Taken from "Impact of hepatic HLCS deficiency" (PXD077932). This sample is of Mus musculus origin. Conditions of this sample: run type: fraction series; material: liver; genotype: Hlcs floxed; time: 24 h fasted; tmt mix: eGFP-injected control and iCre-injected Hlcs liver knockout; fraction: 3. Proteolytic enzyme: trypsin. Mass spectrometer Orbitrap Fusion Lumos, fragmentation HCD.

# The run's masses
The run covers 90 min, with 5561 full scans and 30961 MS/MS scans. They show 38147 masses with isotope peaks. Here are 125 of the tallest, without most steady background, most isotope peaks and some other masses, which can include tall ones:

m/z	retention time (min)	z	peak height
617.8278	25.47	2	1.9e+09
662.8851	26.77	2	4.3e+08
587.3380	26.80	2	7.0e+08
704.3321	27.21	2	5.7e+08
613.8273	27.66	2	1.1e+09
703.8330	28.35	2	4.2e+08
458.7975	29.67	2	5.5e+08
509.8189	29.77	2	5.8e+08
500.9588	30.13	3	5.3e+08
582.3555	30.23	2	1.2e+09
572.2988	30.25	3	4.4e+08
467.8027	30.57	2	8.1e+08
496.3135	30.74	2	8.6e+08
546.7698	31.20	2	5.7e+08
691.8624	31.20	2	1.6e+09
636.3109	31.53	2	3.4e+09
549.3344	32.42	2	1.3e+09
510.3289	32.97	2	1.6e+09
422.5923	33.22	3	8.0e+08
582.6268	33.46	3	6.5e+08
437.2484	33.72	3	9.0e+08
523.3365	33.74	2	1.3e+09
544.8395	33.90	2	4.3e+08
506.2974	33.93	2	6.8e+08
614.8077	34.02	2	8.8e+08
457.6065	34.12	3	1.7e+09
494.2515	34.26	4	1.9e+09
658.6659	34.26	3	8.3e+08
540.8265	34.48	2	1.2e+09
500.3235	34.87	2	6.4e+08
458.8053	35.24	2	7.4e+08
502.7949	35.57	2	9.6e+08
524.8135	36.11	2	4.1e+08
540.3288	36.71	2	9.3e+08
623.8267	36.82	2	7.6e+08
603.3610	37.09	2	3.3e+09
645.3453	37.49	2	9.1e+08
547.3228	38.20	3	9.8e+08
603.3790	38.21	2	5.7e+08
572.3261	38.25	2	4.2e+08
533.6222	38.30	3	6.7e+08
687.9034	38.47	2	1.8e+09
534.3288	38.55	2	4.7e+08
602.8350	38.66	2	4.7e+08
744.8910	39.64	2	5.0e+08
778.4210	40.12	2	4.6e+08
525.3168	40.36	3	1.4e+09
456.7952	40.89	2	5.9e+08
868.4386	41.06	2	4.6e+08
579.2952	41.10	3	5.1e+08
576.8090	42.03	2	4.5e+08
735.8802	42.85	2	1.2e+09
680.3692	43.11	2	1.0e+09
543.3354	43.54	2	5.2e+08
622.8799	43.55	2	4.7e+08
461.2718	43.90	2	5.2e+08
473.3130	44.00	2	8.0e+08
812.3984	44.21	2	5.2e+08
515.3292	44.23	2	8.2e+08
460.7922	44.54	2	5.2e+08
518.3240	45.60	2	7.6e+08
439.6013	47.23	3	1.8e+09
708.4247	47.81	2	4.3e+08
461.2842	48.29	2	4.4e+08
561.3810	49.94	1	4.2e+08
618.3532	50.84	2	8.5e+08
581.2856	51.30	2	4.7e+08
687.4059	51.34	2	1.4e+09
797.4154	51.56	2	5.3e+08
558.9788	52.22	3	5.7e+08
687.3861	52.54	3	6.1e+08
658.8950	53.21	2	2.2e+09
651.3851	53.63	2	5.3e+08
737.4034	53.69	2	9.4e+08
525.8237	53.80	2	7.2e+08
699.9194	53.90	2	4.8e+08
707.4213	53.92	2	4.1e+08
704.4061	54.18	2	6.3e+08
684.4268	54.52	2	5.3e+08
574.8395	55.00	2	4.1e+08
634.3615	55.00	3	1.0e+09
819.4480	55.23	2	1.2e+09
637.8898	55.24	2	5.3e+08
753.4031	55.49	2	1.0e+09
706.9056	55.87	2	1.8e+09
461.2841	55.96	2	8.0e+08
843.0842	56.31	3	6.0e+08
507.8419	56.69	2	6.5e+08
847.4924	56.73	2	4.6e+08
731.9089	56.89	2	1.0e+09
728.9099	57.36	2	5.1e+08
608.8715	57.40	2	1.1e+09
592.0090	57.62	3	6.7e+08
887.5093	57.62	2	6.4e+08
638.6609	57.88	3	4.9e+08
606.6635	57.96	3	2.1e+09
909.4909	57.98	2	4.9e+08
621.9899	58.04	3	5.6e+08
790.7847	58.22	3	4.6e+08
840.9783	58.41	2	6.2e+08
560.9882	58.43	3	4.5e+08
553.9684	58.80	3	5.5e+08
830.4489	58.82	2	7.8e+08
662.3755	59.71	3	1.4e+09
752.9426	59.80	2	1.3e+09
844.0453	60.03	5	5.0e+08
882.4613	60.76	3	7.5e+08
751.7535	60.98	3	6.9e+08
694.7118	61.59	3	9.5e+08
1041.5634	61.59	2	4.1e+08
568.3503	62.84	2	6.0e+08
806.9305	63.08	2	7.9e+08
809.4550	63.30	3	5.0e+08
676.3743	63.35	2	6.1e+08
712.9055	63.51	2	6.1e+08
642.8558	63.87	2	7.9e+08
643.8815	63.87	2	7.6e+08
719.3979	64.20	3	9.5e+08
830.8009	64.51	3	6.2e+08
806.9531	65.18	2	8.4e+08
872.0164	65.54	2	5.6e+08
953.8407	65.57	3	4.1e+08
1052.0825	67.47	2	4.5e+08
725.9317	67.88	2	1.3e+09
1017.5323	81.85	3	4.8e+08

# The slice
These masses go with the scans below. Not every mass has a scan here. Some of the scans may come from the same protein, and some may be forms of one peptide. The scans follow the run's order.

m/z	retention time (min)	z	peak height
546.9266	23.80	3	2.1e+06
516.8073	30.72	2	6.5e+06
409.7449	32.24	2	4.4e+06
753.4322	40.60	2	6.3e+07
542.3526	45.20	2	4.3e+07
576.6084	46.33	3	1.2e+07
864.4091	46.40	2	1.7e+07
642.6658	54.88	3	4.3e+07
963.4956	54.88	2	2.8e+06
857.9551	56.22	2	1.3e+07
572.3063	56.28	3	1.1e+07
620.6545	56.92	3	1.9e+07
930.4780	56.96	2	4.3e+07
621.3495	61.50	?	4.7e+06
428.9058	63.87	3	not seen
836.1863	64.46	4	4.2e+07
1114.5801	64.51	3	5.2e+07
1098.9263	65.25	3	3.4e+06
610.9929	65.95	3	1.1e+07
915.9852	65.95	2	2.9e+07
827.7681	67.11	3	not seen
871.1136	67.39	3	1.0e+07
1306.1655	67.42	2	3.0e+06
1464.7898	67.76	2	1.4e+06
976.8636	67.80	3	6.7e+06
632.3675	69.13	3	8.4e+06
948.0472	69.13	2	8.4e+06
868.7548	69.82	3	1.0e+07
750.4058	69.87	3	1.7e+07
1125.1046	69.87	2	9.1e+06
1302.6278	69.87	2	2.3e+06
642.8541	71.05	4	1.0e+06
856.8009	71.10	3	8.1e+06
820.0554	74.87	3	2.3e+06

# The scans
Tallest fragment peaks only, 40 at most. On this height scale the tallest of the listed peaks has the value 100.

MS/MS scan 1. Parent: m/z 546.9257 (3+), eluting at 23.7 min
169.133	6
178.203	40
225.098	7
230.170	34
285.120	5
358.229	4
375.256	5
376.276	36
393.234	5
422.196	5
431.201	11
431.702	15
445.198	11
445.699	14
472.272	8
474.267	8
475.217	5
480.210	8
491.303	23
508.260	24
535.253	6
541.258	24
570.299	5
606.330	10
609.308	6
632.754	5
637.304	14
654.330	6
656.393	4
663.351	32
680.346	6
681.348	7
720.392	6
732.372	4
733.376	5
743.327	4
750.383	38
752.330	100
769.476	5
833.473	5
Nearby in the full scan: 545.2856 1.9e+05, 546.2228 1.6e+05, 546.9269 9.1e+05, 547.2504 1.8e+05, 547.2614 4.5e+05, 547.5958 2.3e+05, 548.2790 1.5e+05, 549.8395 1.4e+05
Ranking:
1. (tmt)-YDEDHSGDDK(tmt) (firm, 99%)
Protein: E3 ubiquitin-protein ligase UBR4 (Ubr4, A2AN08)
Explained peaks:
  225.098 int(HS)
  230.170 cleaved tag
  376.276 y1+
  393.234 b1+
  445.198 b5++
  491.303 y2+
  508.260 b2+
  606.330 y3+
  609.308 a3+
  637.304 b3+
  663.351 y4+
  732.372 y5-H2O+
  750.383 y5+
  752.330 b4+

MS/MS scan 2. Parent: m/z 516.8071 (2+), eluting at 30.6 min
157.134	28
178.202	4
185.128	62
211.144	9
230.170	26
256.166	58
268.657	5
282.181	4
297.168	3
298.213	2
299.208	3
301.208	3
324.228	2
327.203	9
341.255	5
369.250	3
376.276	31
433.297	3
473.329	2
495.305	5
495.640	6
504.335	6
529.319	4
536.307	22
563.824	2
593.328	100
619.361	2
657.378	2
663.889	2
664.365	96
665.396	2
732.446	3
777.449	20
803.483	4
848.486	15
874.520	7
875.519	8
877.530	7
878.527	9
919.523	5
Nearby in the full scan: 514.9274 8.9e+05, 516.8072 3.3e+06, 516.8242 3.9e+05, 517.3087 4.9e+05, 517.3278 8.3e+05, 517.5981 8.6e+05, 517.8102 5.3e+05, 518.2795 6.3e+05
Ranking:
1. IAALAGC(cam)K(tmt) (firm, 99%)
Protein: Liver carboxylesterase 1 (Ces1, Q8VCC2)
Explained peaks:
  157.134 a2+
  185.128 b2+
  230.170 cleaved tag
  256.166 b3+
  327.203 int(AALA)
  341.255 a4+
  369.250 b4+
  376.276 y1+
  536.307 y2+
  593.328 y3+
  664.365 y4+
  777.449 y5+
  848.486 y6+
  919.523 y7+

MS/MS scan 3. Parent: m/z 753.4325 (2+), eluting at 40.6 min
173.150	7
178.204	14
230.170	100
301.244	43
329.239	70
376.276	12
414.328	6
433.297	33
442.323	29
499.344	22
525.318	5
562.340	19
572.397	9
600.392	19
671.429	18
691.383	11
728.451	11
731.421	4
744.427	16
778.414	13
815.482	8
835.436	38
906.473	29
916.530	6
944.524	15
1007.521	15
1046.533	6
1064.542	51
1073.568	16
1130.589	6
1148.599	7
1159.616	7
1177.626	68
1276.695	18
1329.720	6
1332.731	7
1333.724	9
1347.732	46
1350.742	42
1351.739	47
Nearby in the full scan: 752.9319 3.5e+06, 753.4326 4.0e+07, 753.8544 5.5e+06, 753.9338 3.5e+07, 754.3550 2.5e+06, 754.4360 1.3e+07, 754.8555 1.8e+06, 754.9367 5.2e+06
Ranking:
1. (tmt)-VLGTAGSEEGK(tmt) (firm, 99%)
Protein: Quinone oxidoreductase (Cryz, P47199)
Explained peaks:
  230.170 cleaved tag
  301.244 a1+
  329.239 b1+
  376.276 y1+
  414.328 a2+
  433.297 y2+
  442.323 b2+
  499.344 b3+
  562.340 y3+
  572.397 a4+
  600.392 b4+
  671.429 b5+
  691.383 y4+
  728.451 b6+
  744.427 precursor-H2O++
  778.414 y5+
  815.482 b7+
  835.436 y6+
  906.473 y7+
  916.530 a8+
  944.524 b8+
  1007.521 y8+
  1046.533 y9-H2O+
  1064.542 y9+
  1073.568 b9+
  1130.589 b10+
  1159.616 y10-H2O+
  1177.626 y10+

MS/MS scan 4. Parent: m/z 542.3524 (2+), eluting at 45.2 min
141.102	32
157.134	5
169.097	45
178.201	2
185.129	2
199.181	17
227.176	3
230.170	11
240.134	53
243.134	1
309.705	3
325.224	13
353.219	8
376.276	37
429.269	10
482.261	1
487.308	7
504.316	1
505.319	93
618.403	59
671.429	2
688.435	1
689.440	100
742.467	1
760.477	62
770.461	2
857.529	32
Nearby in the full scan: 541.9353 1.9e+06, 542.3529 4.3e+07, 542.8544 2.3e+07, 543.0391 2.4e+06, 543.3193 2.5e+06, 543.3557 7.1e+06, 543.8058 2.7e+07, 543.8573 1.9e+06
Ranking:
1. LIPAAIEK(tmt) (firm, 99%)
Protein: Liver carboxylesterase 1 (Ces1, Q8VCC2)
Explained peaks:
  141.102 int(PA-CO)
  157.134 int(AI-CO)
  169.097 int(PA)
  185.129 int(AI)
  199.181 a2+
  227.176 b2+
  230.170 cleaved tag
  240.134 int(PAA)
  243.134 int(IE)
  353.219 int(IPAA)
  376.276 y1+
  429.269 y6++
  482.261 int(PAAIE)
  487.308 y2-H2O+
  505.319 y2+
  618.403 y3+
  671.429 y4-H2O+
  689.440 y4+
  742.467 y5-H2O+
  760.477 y5+
  857.529 y6+

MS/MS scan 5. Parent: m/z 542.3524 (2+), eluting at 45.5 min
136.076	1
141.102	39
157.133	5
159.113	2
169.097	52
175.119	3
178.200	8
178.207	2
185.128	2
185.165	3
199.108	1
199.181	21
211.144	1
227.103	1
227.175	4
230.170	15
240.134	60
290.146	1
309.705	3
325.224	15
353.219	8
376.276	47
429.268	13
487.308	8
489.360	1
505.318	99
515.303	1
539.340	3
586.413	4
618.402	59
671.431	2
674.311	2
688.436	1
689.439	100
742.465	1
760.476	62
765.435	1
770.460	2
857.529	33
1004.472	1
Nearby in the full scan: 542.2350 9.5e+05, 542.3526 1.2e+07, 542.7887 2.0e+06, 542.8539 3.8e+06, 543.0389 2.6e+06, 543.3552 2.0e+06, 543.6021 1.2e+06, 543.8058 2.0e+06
Same precursor as scan 4 and at about the same time. The peaks in common include that scan's b2+, y1+, y2+, y3+, y4+, y5+, y6+ and y6++.
Ranking:
1. LIPAAIEK(tmt) (firm, 99%)
Protein: Liver carboxylesterase 1 (Ces1, Q8VCC2)
Explained peaks:
  141.102 int(PA-CO)
  157.133 int(AI-CO)
  169.097 int(PA)
  185.128 int(AI)
  199.181 a2+
  211.144 int(IP)
  227.175 b2+
  230.170 cleaved tag
  240.134 int(PAA)
  353.219 int(IPAA)
  376.276 y1+
  429.268 y6++
  487.308 y2-H2O+
  505.318 y2+
  618.402 y3+
  671.431 y4-H2O+
  689.439 y4+
  742.465 y5-H2O+
  760.476 y5+
  857.529 y6+

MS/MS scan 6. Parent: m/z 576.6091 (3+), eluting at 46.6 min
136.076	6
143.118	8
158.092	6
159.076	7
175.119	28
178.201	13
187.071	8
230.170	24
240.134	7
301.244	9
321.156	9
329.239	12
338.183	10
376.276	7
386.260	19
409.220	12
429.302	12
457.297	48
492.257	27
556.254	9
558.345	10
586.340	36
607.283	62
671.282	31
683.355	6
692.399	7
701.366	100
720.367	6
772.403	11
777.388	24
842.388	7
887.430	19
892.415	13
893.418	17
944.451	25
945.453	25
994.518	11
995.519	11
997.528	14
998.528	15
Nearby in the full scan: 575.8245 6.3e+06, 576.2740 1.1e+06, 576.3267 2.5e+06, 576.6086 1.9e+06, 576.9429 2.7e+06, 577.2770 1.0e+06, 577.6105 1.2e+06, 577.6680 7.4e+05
Ranking:
1. (tmt)-VGAEDADGIDM(ox)AYR (firm, 99%)
Protein: Alanine--tRNA ligase, cytoplasmic (Aars1, Q8BGQ7)
Explained peaks:
  136.076 imm(Y)
  158.092 y1-NH3+
  159.076 int(DA-CO)
  175.119 y1+
  187.071 int(DA)
  230.170 cleaved tag
  301.244 a1+
  321.156 y2-NH3+
  329.239 b1+
  338.183 y2+
  386.260 b2+
  409.220 y3+
  429.302 a3+
  457.297 b3+
  492.257 y4-CH4SO+
  556.254 y4+
  558.345 a4+
  586.340 b4+
  607.283 y5-CH4SO+
  671.282 y5+
  683.355 b5-H2O+
  701.366 b5+
  720.367 y6-CH4SO+
  772.403 b6+
  777.388 y7-CH4SO+
  887.430 b7+
  892.415 y8-CH4SO+
  944.451 b8+
  945.453 b8+ 13C

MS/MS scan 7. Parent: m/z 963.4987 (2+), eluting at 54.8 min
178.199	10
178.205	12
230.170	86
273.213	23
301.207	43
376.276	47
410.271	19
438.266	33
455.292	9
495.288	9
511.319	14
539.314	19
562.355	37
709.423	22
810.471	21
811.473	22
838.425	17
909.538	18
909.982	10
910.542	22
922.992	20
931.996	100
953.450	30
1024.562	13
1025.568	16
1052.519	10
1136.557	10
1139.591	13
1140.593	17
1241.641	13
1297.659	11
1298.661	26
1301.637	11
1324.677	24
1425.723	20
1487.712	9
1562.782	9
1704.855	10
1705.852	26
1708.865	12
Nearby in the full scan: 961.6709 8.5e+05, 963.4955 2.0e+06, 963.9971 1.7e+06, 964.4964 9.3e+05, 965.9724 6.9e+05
Ranking:
1. (tmt)-AHTM(ox)TDDVTFWK(tmt) (firm, 99%)
Protein: Clathrin heavy chain 1 (Cltc, Q68FD5)
Explained peaks:
  230.170 cleaved tag
  273.213 a1+
  301.207 b1+
  376.276 y1+
  410.271 a2+
  438.266 b2+
  511.319 a3+
  539.314 b3+
  562.355 y2+
  709.423 y3+
  810.471 y4+
  811.473 y4+ 13C
  838.425 b6-CH4SO+
  909.538 y5+
  953.450 b7-CH4SO+
  1024.562 y6+
  1025.568 y6+ 13C
  1052.519 b8-CH4SO+
  1139.591 y7+
  1140.593 y7+ 13C

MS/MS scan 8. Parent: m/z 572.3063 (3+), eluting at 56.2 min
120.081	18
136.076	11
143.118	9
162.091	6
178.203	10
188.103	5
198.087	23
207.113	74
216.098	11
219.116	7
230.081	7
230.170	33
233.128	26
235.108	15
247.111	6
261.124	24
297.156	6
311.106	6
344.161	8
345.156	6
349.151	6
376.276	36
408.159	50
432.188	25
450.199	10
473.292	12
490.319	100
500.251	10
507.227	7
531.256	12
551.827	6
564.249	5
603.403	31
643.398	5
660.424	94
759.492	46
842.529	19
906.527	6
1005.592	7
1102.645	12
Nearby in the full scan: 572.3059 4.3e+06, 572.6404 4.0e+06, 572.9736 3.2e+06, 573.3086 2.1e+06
Ranking:
1. SFNTVPYM(ox)VGINK(tmt) (firm, 98%)
Protein: Liver carboxylesterase 1 (Ces1, Q8VCC2)
Explained peaks:
  120.081 imm(F)
  136.076 imm(Y)
  188.103 int(NT-CO)
  198.087 int(NT-H2O)
  207.113 a2+
  216.098 int(NT)
  219.116 int(M(ox)V-CO)
  230.170 cleaved tag
  233.128 int(PY-CO)
  235.108 b2+
  247.111 int(M(ox)V)
  261.124 int(PY)
  311.106 int(YM(ox))
  349.151 b3+
  376.276 y1+
  408.159 int(PYM(ox))
  432.188 b4-H2O+
  450.199 b4+
  473.292 y2-NH3+
  490.319 y2+
  507.227 int(VPYM(ox))
  531.256 b5-H2O+
  564.249 int(PYM(ox)VG)
  603.403 y3+
  643.398 y4-NH3+
  660.424 y4+
  759.492 y5+
  842.529 y6-CH4SO+
  906.527 y6+
  1005.592 y7-CH4SO+
  1102.645 y8-CH4SO+

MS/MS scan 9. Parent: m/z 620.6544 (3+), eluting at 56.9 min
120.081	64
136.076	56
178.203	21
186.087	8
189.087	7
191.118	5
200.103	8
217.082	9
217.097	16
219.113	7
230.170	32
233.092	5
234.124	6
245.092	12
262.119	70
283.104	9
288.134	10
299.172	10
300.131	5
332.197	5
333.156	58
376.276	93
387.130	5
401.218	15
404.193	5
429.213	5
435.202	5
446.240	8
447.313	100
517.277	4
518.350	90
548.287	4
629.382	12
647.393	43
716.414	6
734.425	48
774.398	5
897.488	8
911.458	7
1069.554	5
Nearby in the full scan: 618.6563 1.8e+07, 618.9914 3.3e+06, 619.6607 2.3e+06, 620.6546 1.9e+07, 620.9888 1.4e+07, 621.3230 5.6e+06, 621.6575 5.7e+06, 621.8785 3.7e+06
Ranking:
1. FNALFAQGNYSEAAK(tmt) (firm, 99%)
Protein: Clathrin heavy chain 1 (Cltc, Q68FD5)
Explained peaks:
  120.081 imm(F)
  136.076 imm(Y)
  186.087 int(NA)
  189.087 int(SE-CO)
  191.118 int(FA-CO)
  200.103 int(AQ)
  217.082 int(SE)
  219.113 int(FA)
  230.170 cleaved tag
  234.124 a2+
  245.092 b2-NH3+
  262.119 b2+
  299.172 int(NAL)
  300.131 int(QGN)
  332.197 int(ALF)
  333.156 b3+
  376.276 y1+
  404.193 int(FAQG)
  429.213 b4-NH3+
  446.240 b4+
  447.313 y2+
  518.350 y3+
  629.382 y4-H2O+
  647.393 y4+
  716.414 y5-H2O+
  734.425 y5+
  774.398 b7-H2O+
  897.488 y6+

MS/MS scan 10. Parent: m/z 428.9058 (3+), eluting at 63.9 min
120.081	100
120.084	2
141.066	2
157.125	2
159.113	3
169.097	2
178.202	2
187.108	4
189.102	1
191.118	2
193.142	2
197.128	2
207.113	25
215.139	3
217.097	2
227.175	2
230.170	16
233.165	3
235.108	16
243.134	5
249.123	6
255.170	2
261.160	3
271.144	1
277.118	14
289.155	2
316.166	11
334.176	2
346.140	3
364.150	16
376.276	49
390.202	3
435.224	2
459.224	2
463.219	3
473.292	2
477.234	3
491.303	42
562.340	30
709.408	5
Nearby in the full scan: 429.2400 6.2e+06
Ranking:
1. VSFELFADK(tmt) (firm, 99%)
Protein: Peptidyl-prolyl cis-trans isomerase A (Ppia, P17742)
Explained peaks:
  120.081 imm(F)
  159.113 a2+
  169.097 b2-H2O+
  187.108 b2+
  207.113 int(SF-CO)
  215.139 int(EL-CO)
  217.097 int(SF-H2O)
  230.170 cleaved tag
  233.165 int(LF-CO)
  235.108 int(SF)
  243.134 int(EL)
  249.123 int(FE-CO)
  261.160 int(LF)
  277.118 int(FE)
  316.166 b3-H2O+
  334.176 b3+
  346.140 int(SFE-H2O)
  364.150 int(SFE)
  376.276 y1+
  390.202 int(FEL)
  435.224 a4+
  463.219 b4+
  473.292 y2-H2O+
  477.234 int(SFEL)
  491.303 y2+
  562.340 y3+
  709.408 y4+

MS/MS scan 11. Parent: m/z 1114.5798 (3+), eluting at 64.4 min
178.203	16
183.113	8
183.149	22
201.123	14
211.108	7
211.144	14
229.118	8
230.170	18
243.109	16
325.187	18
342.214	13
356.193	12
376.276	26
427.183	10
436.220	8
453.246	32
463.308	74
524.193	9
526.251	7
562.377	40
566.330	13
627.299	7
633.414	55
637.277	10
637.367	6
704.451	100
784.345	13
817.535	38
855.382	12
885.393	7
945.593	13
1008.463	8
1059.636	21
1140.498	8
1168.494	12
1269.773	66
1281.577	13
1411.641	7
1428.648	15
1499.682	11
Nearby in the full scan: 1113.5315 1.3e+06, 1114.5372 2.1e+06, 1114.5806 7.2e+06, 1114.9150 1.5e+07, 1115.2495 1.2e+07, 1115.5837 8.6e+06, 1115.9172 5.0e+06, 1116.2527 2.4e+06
Ranking:
1. EVESVTPEHC(cam)IFASNTSALPINQIAAVSK(tmt) (firm, 99%)
Protein: Trifunctional enzyme subunit alpha, mitochondrial (Hadha, Q8BMS1)
Explained peaks:
  183.149 int(LP-CO)
  201.123 a2+
  211.108 b2-H2O+
  211.144 int(LP)
  229.118 b2+
  230.170 cleaved tag
  243.109 int(NQ)
  325.187 int(PIN)
  356.193 int(INQ)
  376.276 y1+
  427.183 b4-H2O+
  453.246 int(PINQ)
  463.308 y2+
  524.193 int(PEHC(cam))
  526.251 b5-H2O+
  562.377 y3+
  566.330 int(PINQI)
  627.299 b6-H2O+
  633.414 y4+
  637.277 int(PEHC(cam)I)
  637.367 int(PINQIA)
  704.451 y5+
  784.345 int(PEHC(cam)IF)
  817.535 y6+
  945.593 y7+
  1008.463 b9+
  1059.636 y8+
  1140.498 a10+
  1168.494 b10+
  1269.773 y10+
  1281.577 b11+
  1428.648 b12+
  1499.682 b13+

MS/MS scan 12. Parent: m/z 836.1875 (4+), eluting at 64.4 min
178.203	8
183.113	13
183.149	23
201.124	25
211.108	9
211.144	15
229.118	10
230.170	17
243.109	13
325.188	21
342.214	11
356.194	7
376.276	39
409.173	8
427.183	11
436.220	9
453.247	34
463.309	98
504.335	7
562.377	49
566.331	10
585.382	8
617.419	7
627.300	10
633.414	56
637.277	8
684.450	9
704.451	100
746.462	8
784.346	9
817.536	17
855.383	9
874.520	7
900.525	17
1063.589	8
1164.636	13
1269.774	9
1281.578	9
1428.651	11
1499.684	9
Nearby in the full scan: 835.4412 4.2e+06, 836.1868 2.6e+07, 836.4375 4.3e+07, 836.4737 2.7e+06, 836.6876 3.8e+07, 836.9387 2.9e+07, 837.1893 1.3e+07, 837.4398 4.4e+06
Same neutral mass as scan 11, in a different charge state and at about the same time. Shared peaks include that scan's b13+, y1+, y2+, y3+, y4+, y5+, y6+ and y10+.
Ranking:
1. EVESVTPEHC(cam)IFASNTSALPINQIAAVSK(tmt) (good, 90%)
Protein: Trifunctional enzyme subunit alpha, mitochondrial (Hadha, Q8BMS1)
Explained peaks:
  183.149 int(LP-CO)
  201.124 a2+
  211.108 b2-H2O+
  211.144 int(LP)
  229.118 b2+
  230.170 cleaved tag
  243.109 int(NQ)
  325.188 int(PIN)
  356.194 int(INQ)
  376.276 y1+
  427.183 b4-H2O+
  453.247 int(PINQ)
  463.309 y2+
  562.377 y3+
  566.331 int(PINQI)
  627.300 b6-H2O+
  633.414 y4+
  637.277 int(PEHC(cam)I)
  704.451 y5+
  784.346 int(PEHC(cam)IF)
  817.536 y6+
  1269.774 y10+
  1281.578 b11+
  1428.651 b12+
  1499.684 b13+

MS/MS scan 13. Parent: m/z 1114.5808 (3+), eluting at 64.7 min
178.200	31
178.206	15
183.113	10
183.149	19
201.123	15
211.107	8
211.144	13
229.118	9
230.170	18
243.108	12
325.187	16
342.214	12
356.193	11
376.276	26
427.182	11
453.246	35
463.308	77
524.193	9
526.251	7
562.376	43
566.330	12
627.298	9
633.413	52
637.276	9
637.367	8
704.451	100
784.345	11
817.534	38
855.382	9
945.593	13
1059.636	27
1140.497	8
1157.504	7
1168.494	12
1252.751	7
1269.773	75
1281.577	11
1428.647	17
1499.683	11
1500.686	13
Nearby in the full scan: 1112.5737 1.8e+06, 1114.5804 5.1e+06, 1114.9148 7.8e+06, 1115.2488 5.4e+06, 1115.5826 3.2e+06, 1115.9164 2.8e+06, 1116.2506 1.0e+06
The same neutral mass as scan 12, at another charge and at about the same time. Recurring here: scan 12's b13+, y1+, y2+, y3+, y4+, y5+, y6+ and y10+.
Ranking:
1. EVESVTPEHC(cam)IFASNTSALPINQIAAVSK(tmt) (firm, 99%)
Protein: Trifunctional enzyme subunit alpha, mitochondrial (Hadha, Q8BMS1)
Explained peaks:
  183.149 int(LP-CO)
  201.123 a2+
  211.107 b2-H2O+
  211.144 int(LP)
  229.118 b2+
  230.170 cleaved tag
  243.108 int(NQ)
  325.187 int(PIN)
  356.193 int(INQ)
  376.276 y1+
  427.182 b4-H2O+
  453.246 int(PINQ)
  463.308 y2+
  524.193 int(PEHC(cam))
  526.251 b5-H2O+
  562.376 y3+
  566.330 int(PINQI)
  627.298 b6-H2O+
  633.413 y4+
  637.276 int(PEHC(cam)I)
  637.367 int(PINQIA)
  704.451 y5+
  784.345 int(PEHC(cam)IF)
  817.534 y6+
  945.593 y7+
  1059.636 y8+
  1140.497 a10+
  1168.494 b10+
  1252.751 y10-NH3+
  1269.773 y10+
  1281.577 b11+
  1428.647 b12+
  1499.683 b13+
  1500.686 b13+ 13C

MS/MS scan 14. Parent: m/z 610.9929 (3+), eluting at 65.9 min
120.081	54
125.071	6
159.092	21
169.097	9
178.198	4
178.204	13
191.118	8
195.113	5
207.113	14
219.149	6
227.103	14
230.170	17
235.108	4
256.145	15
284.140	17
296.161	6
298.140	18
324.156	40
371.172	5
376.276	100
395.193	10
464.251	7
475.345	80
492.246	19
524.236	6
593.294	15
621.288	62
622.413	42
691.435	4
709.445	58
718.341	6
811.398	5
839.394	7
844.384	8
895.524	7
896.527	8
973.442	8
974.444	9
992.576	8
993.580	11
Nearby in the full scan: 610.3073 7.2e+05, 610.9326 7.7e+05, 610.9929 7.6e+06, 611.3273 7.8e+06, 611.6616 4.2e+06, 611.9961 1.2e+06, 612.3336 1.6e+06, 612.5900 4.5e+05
Ranking:
1. FAPPEPAEPWSFVK(tmt) (good, 90%)
Protein: Liver carboxylesterase 1 (Ces1, Q8VCC2)
Explained peaks:
  120.081 imm(F)
  159.092 imm(W)
  169.097 int(AP)
  191.118 a2+
  195.113 int(PP)
  207.113 int(SF-CO)
  227.103 int(PE)
  230.170 cleaved tag
  235.108 int(SF)
  256.145 int(PW-CO)
  284.140 int(PW)
  298.140 int(EPA)
  324.156 int(PPE)
  371.172 int(PWS)
  376.276 y1+
  395.193 int(APPE)
  475.345 y2+
  492.246 int(PPEPA)
  524.236 int(PEPAE)
  621.288 int(PPEPAE)
  622.413 y3+
  691.435 y4-H2O+
  709.445 y4+
  811.398 a8+
  839.394 b8+
  895.524 y5+
  896.527 y5+ 13C
  992.576 y6+

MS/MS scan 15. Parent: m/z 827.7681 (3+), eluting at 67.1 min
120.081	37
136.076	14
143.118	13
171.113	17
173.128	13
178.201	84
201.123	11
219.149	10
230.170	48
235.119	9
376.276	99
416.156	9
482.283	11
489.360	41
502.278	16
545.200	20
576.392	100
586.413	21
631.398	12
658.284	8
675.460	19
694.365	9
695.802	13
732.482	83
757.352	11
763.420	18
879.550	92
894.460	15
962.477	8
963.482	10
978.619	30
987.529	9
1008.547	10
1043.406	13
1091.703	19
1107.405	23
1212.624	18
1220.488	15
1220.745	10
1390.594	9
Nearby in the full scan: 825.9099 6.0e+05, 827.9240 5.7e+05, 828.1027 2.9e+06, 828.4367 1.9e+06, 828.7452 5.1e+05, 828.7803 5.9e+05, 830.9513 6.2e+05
Ranking:
1. LGLSDM(ox)NVYDHELVFGVSLK(tmt) (good, 95%)
Protein: Bleomycin hydrolase (Blmh, Q8R016)
Explained peaks:
  120.081 imm(F)
  136.076 imm(Y)
  143.118 a2+
  171.113 b2+
  173.128 int(LS-CO)
  201.123 int(LS)
  230.170 cleaved tag
  376.276 y1+
  416.156 int(YDH)
  489.360 y2+
  545.200 int(YDHE)
  576.392 y3+
  675.460 y4+
  695.802 b12++
  732.482 y5+
  879.550 y6+
  978.619 y7+
  1091.703 y8+
  1220.745 y9+
  1390.594 b12+

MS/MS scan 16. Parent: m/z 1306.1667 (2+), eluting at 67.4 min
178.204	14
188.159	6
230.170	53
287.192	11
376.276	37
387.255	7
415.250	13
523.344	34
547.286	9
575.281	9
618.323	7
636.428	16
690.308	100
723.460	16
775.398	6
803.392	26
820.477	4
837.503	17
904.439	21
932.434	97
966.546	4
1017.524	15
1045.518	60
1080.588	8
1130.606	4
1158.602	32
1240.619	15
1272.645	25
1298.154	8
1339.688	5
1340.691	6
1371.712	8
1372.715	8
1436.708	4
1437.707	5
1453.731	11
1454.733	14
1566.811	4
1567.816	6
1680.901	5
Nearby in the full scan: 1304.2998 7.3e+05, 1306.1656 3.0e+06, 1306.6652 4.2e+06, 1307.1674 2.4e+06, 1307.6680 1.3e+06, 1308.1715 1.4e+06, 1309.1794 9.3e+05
Ranking:
1. (tmt)-GQC(cam)DLELINVC(cam)NENSLFK(tmt) (firm, 99%)
Protein: Clathrin heavy chain 1 (Cltc, Q68FD5)
Explained peaks:
  230.170 cleaved tag
  287.192 b1+
  376.276 y1+
  387.255 a2+
  415.250 b2+
  523.344 y2+
  547.286 a3+
  575.281 b3+
  636.428 y3+
  690.308 b4+
  723.460 y4+
  775.398 y11-NH3++
  803.392 b5+
  820.477 y5-NH3+
  837.503 y5+
  904.439 a6+
  932.434 b6+
  966.546 y6+
  1017.524 a7+
  1045.518 b7+
  1080.588 y7+
  1130.606 a8+
  1158.602 b8+
  1240.619 y8+
  1272.645 b9+
  1339.688 y9+
  1340.691 y9+ 13C
  1371.712 b10+
  1372.715 b10+ 13C
  1436.708 y10-NH3+
  1437.707 y10-NH3+ 13C
  1453.731 y10+
  1454.733 y10+ 13C
  1566.811 y11+
  1567.816 y11+ 13C

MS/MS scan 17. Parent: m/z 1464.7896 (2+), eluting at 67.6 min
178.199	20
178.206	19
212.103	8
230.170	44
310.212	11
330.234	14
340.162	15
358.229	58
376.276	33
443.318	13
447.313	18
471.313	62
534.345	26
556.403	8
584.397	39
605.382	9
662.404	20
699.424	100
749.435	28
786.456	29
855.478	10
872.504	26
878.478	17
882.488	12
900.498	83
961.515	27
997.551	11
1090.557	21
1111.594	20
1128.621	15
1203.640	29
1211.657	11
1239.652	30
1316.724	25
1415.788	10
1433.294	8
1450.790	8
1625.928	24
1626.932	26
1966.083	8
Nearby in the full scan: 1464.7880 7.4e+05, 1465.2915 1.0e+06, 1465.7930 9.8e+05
Ranking:
1. (tmt)-QLIDSNPNQPLVILEM(ox)ESGASAK(tmt) (firm, 99%)
Protein: Alanine--tRNA ligase, cytoplasmic (Aars1, Q8BGQ7)
Explained peaks:
  212.103 int(NP)
  230.170 cleaved tag
  310.212 int(PLV)
  330.234 a1+
  340.162 int(PNQ)
  358.229 b1+
  376.276 y1+
  443.318 a2+
  447.313 y2+
  471.313 b2+
  534.345 y3+
  556.403 a3+
  584.397 b3+
  605.382 y4+
  662.404 y5+
  699.424 b4+
  749.435 y6+
  786.456 b5+
  872.504 a6+
  878.478 y7+
  882.488 b6-H2O+
  900.498 b6+
  961.515 y8-CH4SO+
  997.551 b7+
  1090.557 y9-CH4SO+
  1111.594 b8+
  1203.640 y10-CH4SO+
  1211.657 a9+
  1239.652 b9+
  1316.724 y11-CH4SO+
  1415.788 y12-CH4SO+
  1625.928 y14-CH4SO+
  1626.932 y14-CH4SO+ 13C

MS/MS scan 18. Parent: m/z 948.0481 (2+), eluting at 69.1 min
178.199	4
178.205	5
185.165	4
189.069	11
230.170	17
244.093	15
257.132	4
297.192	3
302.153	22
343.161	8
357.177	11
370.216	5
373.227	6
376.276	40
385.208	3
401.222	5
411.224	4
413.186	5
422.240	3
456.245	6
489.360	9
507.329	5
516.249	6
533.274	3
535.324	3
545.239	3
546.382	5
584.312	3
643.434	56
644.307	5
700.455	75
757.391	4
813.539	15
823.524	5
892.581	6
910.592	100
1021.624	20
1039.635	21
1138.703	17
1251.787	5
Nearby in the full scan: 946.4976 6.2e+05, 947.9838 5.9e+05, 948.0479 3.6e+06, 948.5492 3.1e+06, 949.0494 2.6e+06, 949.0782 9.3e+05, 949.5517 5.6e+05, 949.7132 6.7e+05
Ranking:
1. MGLVDQLVEPLGPGIK(tmt) (firm, 99%)
Protein: Trifunctional enzyme subunit alpha, mitochondrial (Hadha, Q8BMS1)
Explained peaks:
  189.069 b2+
  230.170 cleaved tag
  244.093 int(DQ)
  302.153 b3+
  343.161 int(VDQ)
  357.177 int(DQL)
  373.227 a4+
  376.276 y1+
  385.208 int(GLVD)
  401.222 b4+
  422.240 int(PLGPG)
  456.245 int(LVDQ)
  489.360 y2+
  516.249 b5+
  535.324 int(PLGPGI)
  546.382 y3+
  643.434 y4+
  644.307 b6+
  700.455 y5+
  757.391 b7+
  813.539 y6+
  910.592 y7+
  1021.624 y8-H2O+
  1039.635 y8+
  1138.703 y9+
  1251.787 y10+

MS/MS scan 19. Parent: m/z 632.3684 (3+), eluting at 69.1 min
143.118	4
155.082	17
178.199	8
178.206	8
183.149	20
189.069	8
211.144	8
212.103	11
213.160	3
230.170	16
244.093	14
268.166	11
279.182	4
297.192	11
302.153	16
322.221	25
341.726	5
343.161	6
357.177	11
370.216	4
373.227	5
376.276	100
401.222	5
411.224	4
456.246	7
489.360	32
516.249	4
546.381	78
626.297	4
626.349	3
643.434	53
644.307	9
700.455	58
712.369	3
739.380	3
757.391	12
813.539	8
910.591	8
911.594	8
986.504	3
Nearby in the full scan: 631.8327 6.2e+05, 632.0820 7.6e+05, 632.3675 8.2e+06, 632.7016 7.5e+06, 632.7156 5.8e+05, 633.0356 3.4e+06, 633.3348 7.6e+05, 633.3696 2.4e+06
Same neutral mass as scan 18, at another charge and at about the same time. The peaks in common include scan 18's b7+, y1+, y2+, y3+, y4+, y5+, y6+ and y7+.
Ranking:
1. MGLVDQLVEPLGPGIK(tmt) (firm, 99%)
Protein: Trifunctional enzyme subunit alpha, mitochondrial (Hadha, Q8BMS1)
Explained peaks:
  155.082 int(GP)
  183.149 int(PL-CO)
  189.069 b2+
  211.144 int(PL)
  212.103 int(GPG)
  213.160 int(LV)
  230.170 cleaved tag
  244.093 int(DQ)
  268.166 int(PLG)
  302.153 b3+
  322.221 y4++
  343.161 int(VDQ)
  357.177 int(DQL)
  373.227 a4+
  376.276 y1+
  401.222 b4+
  456.246 int(LVDQ)
  489.360 y2+
  516.249 b5+
  546.381 y3+
  626.297 b6-H2O+
  643.434 y4+
  644.307 b6+
  700.455 y5+
  739.380 b7-H2O+
  757.391 b7+
  813.539 y6+
  910.591 y7+
  911.594 y7+ 13C

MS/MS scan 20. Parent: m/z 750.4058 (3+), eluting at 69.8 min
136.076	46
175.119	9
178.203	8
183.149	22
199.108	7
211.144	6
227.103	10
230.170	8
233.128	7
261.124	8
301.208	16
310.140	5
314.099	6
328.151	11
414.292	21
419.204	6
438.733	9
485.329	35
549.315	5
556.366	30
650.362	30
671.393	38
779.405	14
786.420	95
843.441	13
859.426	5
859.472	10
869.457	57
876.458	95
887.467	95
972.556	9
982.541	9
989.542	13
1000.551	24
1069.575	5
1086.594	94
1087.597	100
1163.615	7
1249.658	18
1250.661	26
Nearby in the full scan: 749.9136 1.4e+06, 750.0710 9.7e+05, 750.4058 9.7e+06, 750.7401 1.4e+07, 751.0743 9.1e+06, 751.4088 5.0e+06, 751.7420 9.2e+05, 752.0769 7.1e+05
Ranking:
1. (tmt)-ALAADDTIYPLPETLNFR (firm, 99%)
Protein: Quinone oxidoreductase (Cryz, P47199)
Explained peaks:
  136.076 imm(Y)
  175.119 y1+
  183.149 int(PL-CO)
  199.108 int(PE-CO)
  211.144 int(PL)
  227.103 int(PE)
  230.170 cleaved tag
  233.128 int(YP-CO)
  261.124 int(YP)
  301.208 b1+
  310.140 int(PET-H2O)
  328.151 int(PET)
  414.292 b2+
  419.204 y3-NH3+
  438.733 y7++
  485.329 b3+
  549.315 y4+
  556.366 b4+
  650.362 y5+
  671.393 b5+
  779.405 y6+
  786.420 b6+
  859.426 y7-NH3+
  859.472 a7+
  869.457 b7-H2O+
  876.458 y7+
  887.467 b7+
  972.556 a8+
  982.541 b8-H2O+
  989.542 y8+
  1000.551 b8+
  1069.575 y9-NH3+
  1086.594 y9+
  1087.597 y9+ 13C
  1163.615 b9+
  1249.658 y10+
  1250.661 y10+ 13C

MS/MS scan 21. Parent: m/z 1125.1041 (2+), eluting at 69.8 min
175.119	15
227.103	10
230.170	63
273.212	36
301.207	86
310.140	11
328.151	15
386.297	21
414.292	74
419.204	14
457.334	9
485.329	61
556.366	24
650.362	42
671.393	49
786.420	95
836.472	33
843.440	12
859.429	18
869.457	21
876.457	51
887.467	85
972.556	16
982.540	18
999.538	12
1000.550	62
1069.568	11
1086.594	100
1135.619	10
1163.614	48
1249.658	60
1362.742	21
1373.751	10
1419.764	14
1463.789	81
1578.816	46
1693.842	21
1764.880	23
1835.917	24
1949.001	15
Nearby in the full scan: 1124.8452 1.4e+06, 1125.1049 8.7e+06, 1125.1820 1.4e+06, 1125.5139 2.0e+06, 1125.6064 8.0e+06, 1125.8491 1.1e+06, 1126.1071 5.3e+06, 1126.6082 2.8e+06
The same neutral mass as scan 20, in a different charge state and at about the same time. The peaks in common include scan 20's b7+, b8+, b9+, y1+, y5+, y7+, y9+ and y10+.
Ranking:
1. (tmt)-ALAADDTIYPLPETLNFR (firm, 99%)
Protein: Quinone oxidoreductase (Cryz, P47199)
Explained peaks:
  175.119 y1+
  227.103 int(PE)
  230.170 cleaved tag
  273.212 a1+
  301.207 b1+
  310.140 int(PET-H2O)
  328.151 int(PET)
  386.297 a2+
  414.292 b2+
  419.204 y3-NH3+
  457.334 a3+
  485.329 b3+
  556.366 b4+
  650.362 y5+
  671.393 b5+
  786.420 b6+
  859.429 y7-NH3+
  869.457 b7-H2O+
  876.457 y7+
  887.467 b7+
  972.556 a8+
  982.540 b8-H2O+
  1000.550 b8+
  1069.568 y9-NH3+
  1086.594 y9+
  1135.619 a9+
  1163.614 b9+
  1249.658 y10+
  1362.742 y11+
  1373.751 b11+
  1463.789 y12+
  1578.816 y13+
  1693.842 y14+
  1764.880 y15+
  1835.917 y16+
  1949.001 y17+

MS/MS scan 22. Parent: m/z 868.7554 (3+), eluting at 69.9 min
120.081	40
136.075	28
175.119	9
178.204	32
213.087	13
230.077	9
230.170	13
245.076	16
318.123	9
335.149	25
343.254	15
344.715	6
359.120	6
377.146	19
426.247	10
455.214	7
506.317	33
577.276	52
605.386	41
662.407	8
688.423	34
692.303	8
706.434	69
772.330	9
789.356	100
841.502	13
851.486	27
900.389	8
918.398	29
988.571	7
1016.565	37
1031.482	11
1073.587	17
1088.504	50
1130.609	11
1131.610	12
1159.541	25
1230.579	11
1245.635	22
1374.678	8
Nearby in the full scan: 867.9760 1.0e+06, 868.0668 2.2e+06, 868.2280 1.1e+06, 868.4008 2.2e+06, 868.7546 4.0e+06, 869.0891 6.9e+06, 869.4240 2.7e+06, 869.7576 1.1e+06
Ranking:
1. (tmt)-LYVTYFGGDEAAGLEPDLEC(cam)R (firm, 99%)
Protein: Alanine--tRNA ligase, cytoplasmic (Aars1, Q8BGQ7)
Explained peaks:
  120.081 imm(F)
  136.075 imm(Y)
  175.119 y1+
  213.087 int(PD)
  230.077 int(GGD)
  230.170 cleaved tag
  245.076 int(DE)
  318.123 y2-NH3+
  335.149 y2+
  343.254 b1+
  359.120 int(GGDE)
  377.146 int(FGGD)
  455.214 int(LEPD)
  506.317 b2+
  577.276 y4+
  605.386 b3+
  688.423 b4-H2O+
  692.303 y5+
  706.434 b4+
  772.330 y6-NH3+
  789.356 y6+
  851.486 b5-H2O+
  900.389 y7-H2O+
  918.398 y7+
  988.571 a6+
  1016.565 b6+
  1031.482 y8+
  1073.587 b7+
  1088.504 y9+
  1130.609 b8+
  1131.610 b8+ 13C
  1159.541 y10+
  1230.579 y11+
  1245.635 b9+
  1374.678 b10+

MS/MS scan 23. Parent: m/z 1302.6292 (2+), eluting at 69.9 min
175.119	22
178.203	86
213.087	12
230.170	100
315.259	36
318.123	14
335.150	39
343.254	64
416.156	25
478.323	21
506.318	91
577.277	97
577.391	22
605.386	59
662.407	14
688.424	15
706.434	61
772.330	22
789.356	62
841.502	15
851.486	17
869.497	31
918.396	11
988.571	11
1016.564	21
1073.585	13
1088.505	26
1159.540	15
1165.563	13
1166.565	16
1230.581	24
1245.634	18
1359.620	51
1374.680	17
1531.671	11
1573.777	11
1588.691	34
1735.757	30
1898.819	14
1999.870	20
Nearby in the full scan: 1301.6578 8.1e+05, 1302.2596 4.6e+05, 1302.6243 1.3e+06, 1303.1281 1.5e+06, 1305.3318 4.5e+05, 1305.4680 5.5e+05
The same neutral mass as scan 22, at another charge and at about the same time. Recurring here: that scan's y1+, y2+, y4+, y6+, y7+, y9+, y10+ and y11+.
Ranking:
1. (tmt)-LYVTYFGGDEAAGLEPDLEC(cam)R (firm, 99%)
Protein: Alanine--tRNA ligase, cytoplasmic (Aars1, Q8BGQ7)
Explained peaks:
  175.119 y1+
  213.087 int(PD)
  230.170 cleaved tag
  315.259 a1+
  318.123 y2-NH3+
  335.150 y2+
  343.254 b1+
  478.323 a2+
  506.318 b2+
  577.277 y4+
  577.391 a3+
  605.386 b3+
  688.424 b4-H2O+
  706.434 b4+
  772.330 y6-NH3+
  789.356 y6+
  841.502 a5+
  851.486 b5-H2O+
  869.497 b5+
  918.396 y7+
  988.571 a6+
  1016.564 b6+
  1073.585 b7+
  1088.505 y9+
  1159.540 y10+
  1230.581 y11+
  1245.634 b9+
  1359.620 y12+
  1374.680 b10+
  1531.671 y14+
  1573.777 b13+
  1588.691 y15+
  1735.757 y16+
  1898.819 y17+
  1999.870 y18+

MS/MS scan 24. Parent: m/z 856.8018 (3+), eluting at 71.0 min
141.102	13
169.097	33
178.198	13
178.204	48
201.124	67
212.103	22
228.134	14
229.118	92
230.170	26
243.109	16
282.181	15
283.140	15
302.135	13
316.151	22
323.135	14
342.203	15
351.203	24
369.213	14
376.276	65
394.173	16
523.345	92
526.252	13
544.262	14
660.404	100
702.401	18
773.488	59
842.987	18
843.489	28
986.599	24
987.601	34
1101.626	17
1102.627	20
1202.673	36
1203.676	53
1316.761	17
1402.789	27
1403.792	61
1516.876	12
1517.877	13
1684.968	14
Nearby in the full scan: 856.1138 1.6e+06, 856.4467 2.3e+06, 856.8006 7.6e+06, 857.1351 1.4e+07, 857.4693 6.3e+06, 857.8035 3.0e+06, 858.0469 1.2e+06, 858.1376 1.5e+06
Ranking:
1. VELSDVQNPAISITDNVLHFK(tmt) (firm, 99%)
Protein: Very-long-chain (3R)-3-hydroxyacyl-CoA dehydratase 3 (Hacd3, Q8K2C9)
Explained peaks:
  141.102 int(PA-CO)
  169.097 int(PA)
  201.124 a2+
  212.103 int(NP)
  228.134 int(VQ)
  229.118 b2+
  230.170 cleaved tag
  243.109 int(QN)
  282.181 int(PAI)
  283.140 int(NPA)
  302.135 int(SDV)
  316.151 int(LSD)
  342.203 b3+
  369.213 int(PAIS)
  376.276 y1+
  523.345 y2+
  526.252 b5-H2O+
  544.262 b5+
  660.404 y3+
  773.488 y4+
  986.599 y6+
  1101.626 y7+
  1102.627 y7+ 13C
  1202.673 y8+
  1203.676 y8+ 13C
  1402.789 y10+

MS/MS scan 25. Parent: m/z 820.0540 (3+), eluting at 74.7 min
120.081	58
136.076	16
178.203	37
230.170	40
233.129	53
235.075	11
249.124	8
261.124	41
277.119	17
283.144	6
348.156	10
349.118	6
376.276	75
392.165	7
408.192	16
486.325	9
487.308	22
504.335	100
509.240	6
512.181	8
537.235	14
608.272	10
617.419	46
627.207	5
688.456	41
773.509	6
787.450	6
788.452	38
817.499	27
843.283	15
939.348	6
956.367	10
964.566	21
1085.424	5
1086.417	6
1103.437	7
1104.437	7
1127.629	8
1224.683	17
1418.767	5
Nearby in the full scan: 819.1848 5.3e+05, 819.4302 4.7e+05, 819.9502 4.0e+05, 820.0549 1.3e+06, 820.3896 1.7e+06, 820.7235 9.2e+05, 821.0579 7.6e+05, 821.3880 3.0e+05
Ranking:
1. M(ox)SNYDTDLFMPYFEAIQK(tmt) (firm, 99%)
Protein: Alanine--tRNA ligase, cytoplasmic (Aars1, Q8BGQ7)
Explained peaks:
  120.081 imm(F)
  136.076 imm(Y)
  230.170 cleaved tag
  233.129 int(PY-CO)
  235.075 b2+
  249.124 int(FE-CO)
  261.124 int(PY)
  277.119 int(FE)
  348.156 int(FEA)
  349.118 b3+
  376.276 y1+
  392.165 int(MPY)
  408.192 int(PYF)
  486.325 y2-H2O+
  487.308 y2-NH3+
  504.335 y2+
  512.181 b4+
  537.235 int(PYFE)
  608.272 int(PYFEA)
  617.419 y3+
  627.207 b5+
  688.456 y4+
  817.499 y5+
  843.283 b7+
  939.348 b8-NH3+
  956.367 b8+
  964.566 y6+
  1085.424 b9-H2O+
  1086.417 b9-NH3+
  1103.437 b9+
  1104.437 b9+ 13C
  1127.629 y7+
  1224.683 y8+

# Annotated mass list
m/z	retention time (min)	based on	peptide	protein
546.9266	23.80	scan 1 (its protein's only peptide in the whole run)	(tmt)-YDEDHSGDDK(tmt)	Ubr4 (rests on one peptide)
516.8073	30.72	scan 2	IAALAGC(cam)K(tmt)	Ces1
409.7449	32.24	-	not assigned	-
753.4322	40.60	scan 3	(tmt)-VLGTAGSEEGK(tmt)	Cryz
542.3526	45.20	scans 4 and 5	LIPAAIEK(tmt)	Ces1
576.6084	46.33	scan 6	(tmt)-VGAEDADGIDM(ox)AYR	Aars1
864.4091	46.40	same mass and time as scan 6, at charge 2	(tmt)-VGAEDADGIDM(ox)AYR	Aars1
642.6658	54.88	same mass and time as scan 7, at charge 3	(tmt)-AHTM(ox)TDDVTFWK(tmt)	Cltc
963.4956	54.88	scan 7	(tmt)-AHTM(ox)TDDVTFWK(tmt)	Cltc
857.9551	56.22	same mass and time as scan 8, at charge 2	SFNTVPYM(ox)VGINK(tmt)	Ces1
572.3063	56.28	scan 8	SFNTVPYM(ox)VGINK(tmt)	Ces1
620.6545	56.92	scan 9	FNALFAQGNYSEAAK(tmt)	Cltc
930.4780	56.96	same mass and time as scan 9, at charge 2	FNALFAQGNYSEAAK(tmt)	Cltc
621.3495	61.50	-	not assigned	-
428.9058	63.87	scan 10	VSFELFADK(tmt)	Ppia
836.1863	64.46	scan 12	EVESVTPEHC(cam)IFASNTSALPINQIAAVSK(tmt)	Hadha
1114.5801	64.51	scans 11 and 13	EVESVTPEHC(cam)IFASNTSALPINQIAAVSK(tmt)	Hadha
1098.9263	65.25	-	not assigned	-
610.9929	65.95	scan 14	FAPPEPAEPWSFVK(tmt)	Ces1
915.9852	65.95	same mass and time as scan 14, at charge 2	FAPPEPAEPWSFVK(tmt)	Ces1
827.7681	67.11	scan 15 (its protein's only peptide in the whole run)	LGLSDM(ox)NVYDHELVFGVSLK(tmt)	Blmh (rests on one peptide)
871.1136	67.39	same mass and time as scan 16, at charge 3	(tmt)-GQC(cam)DLELINVC(cam)NENSLFK(tmt)	Cltc
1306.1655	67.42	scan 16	(tmt)-GQC(cam)DLELINVC(cam)NENSLFK(tmt)	Cltc
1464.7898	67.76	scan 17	(tmt)-QLIDSNPNQPLVILEM(ox)ESGASAK(tmt)	Aars1
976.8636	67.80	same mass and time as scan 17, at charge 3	(tmt)-QLIDSNPNQPLVILEM(ox)ESGASAK(tmt)	Aars1
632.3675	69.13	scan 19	MGLVDQLVEPLGPGIK(tmt)	Hadha
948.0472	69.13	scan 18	MGLVDQLVEPLGPGIK(tmt)	Hadha
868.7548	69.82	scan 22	(tmt)-LYVTYFGGDEAAGLEPDLEC(cam)R	Aars1
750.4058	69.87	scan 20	(tmt)-ALAADDTIYPLPETLNFR	Cryz
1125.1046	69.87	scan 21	(tmt)-ALAADDTIYPLPETLNFR	Cryz
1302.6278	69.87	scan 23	(tmt)-LYVTYFGGDEAAGLEPDLEC(cam)R	Aars1
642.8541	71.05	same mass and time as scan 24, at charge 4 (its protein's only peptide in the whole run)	VELSDVQNPAISITDNVLHFK(tmt)	Hacd3 (rests on one peptide)
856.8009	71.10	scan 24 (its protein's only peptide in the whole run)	VELSDVQNPAISITDNVLHFK(tmt)	Hacd3 (rests on one peptide)
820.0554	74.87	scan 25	M(ox)SNYDTDLFMPYFEAIQK(tmt)	Aars1

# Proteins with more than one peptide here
- Scans 2, 4, 5, 8 and 14: 4 peptides of Liver carboxylesterase 1 (Ces1, Q8VCC2). These scans cover residues 65-78, 267-274, 339-351 and 393-400 of its 565 residues.
- Scans 3, 20 and 21: 2 peptides of Quinone oxidoreductase (Cryz, P47199). These scans cover residues 107-124 and 176-186 of its 331 residues.
- Scans 6, 17, 22, 23 and 25: 4 peptides of Alanine--tRNA ligase, cytoplasmic (Aars1, Q8BGQ7). These scans cover residues 133-153, 255-272, 283-296 and 847-869 of its 968 residues.
- Scans 7, 9 and 16: 3 peptides of Clathrin heavy chain 1 (Cltc, Q68FD5). These scans cover residues 101-112, 368-382 and 924-941 of its 1675 residues.
- Scans 11, 12, 13, 18 and 19: 2 peptides of Trifunctional enzyme subunit alpha, mitochondrial (Hadha, Q8BMS1). These scans cover residues 215-230 and 461-489 of its 763 residues.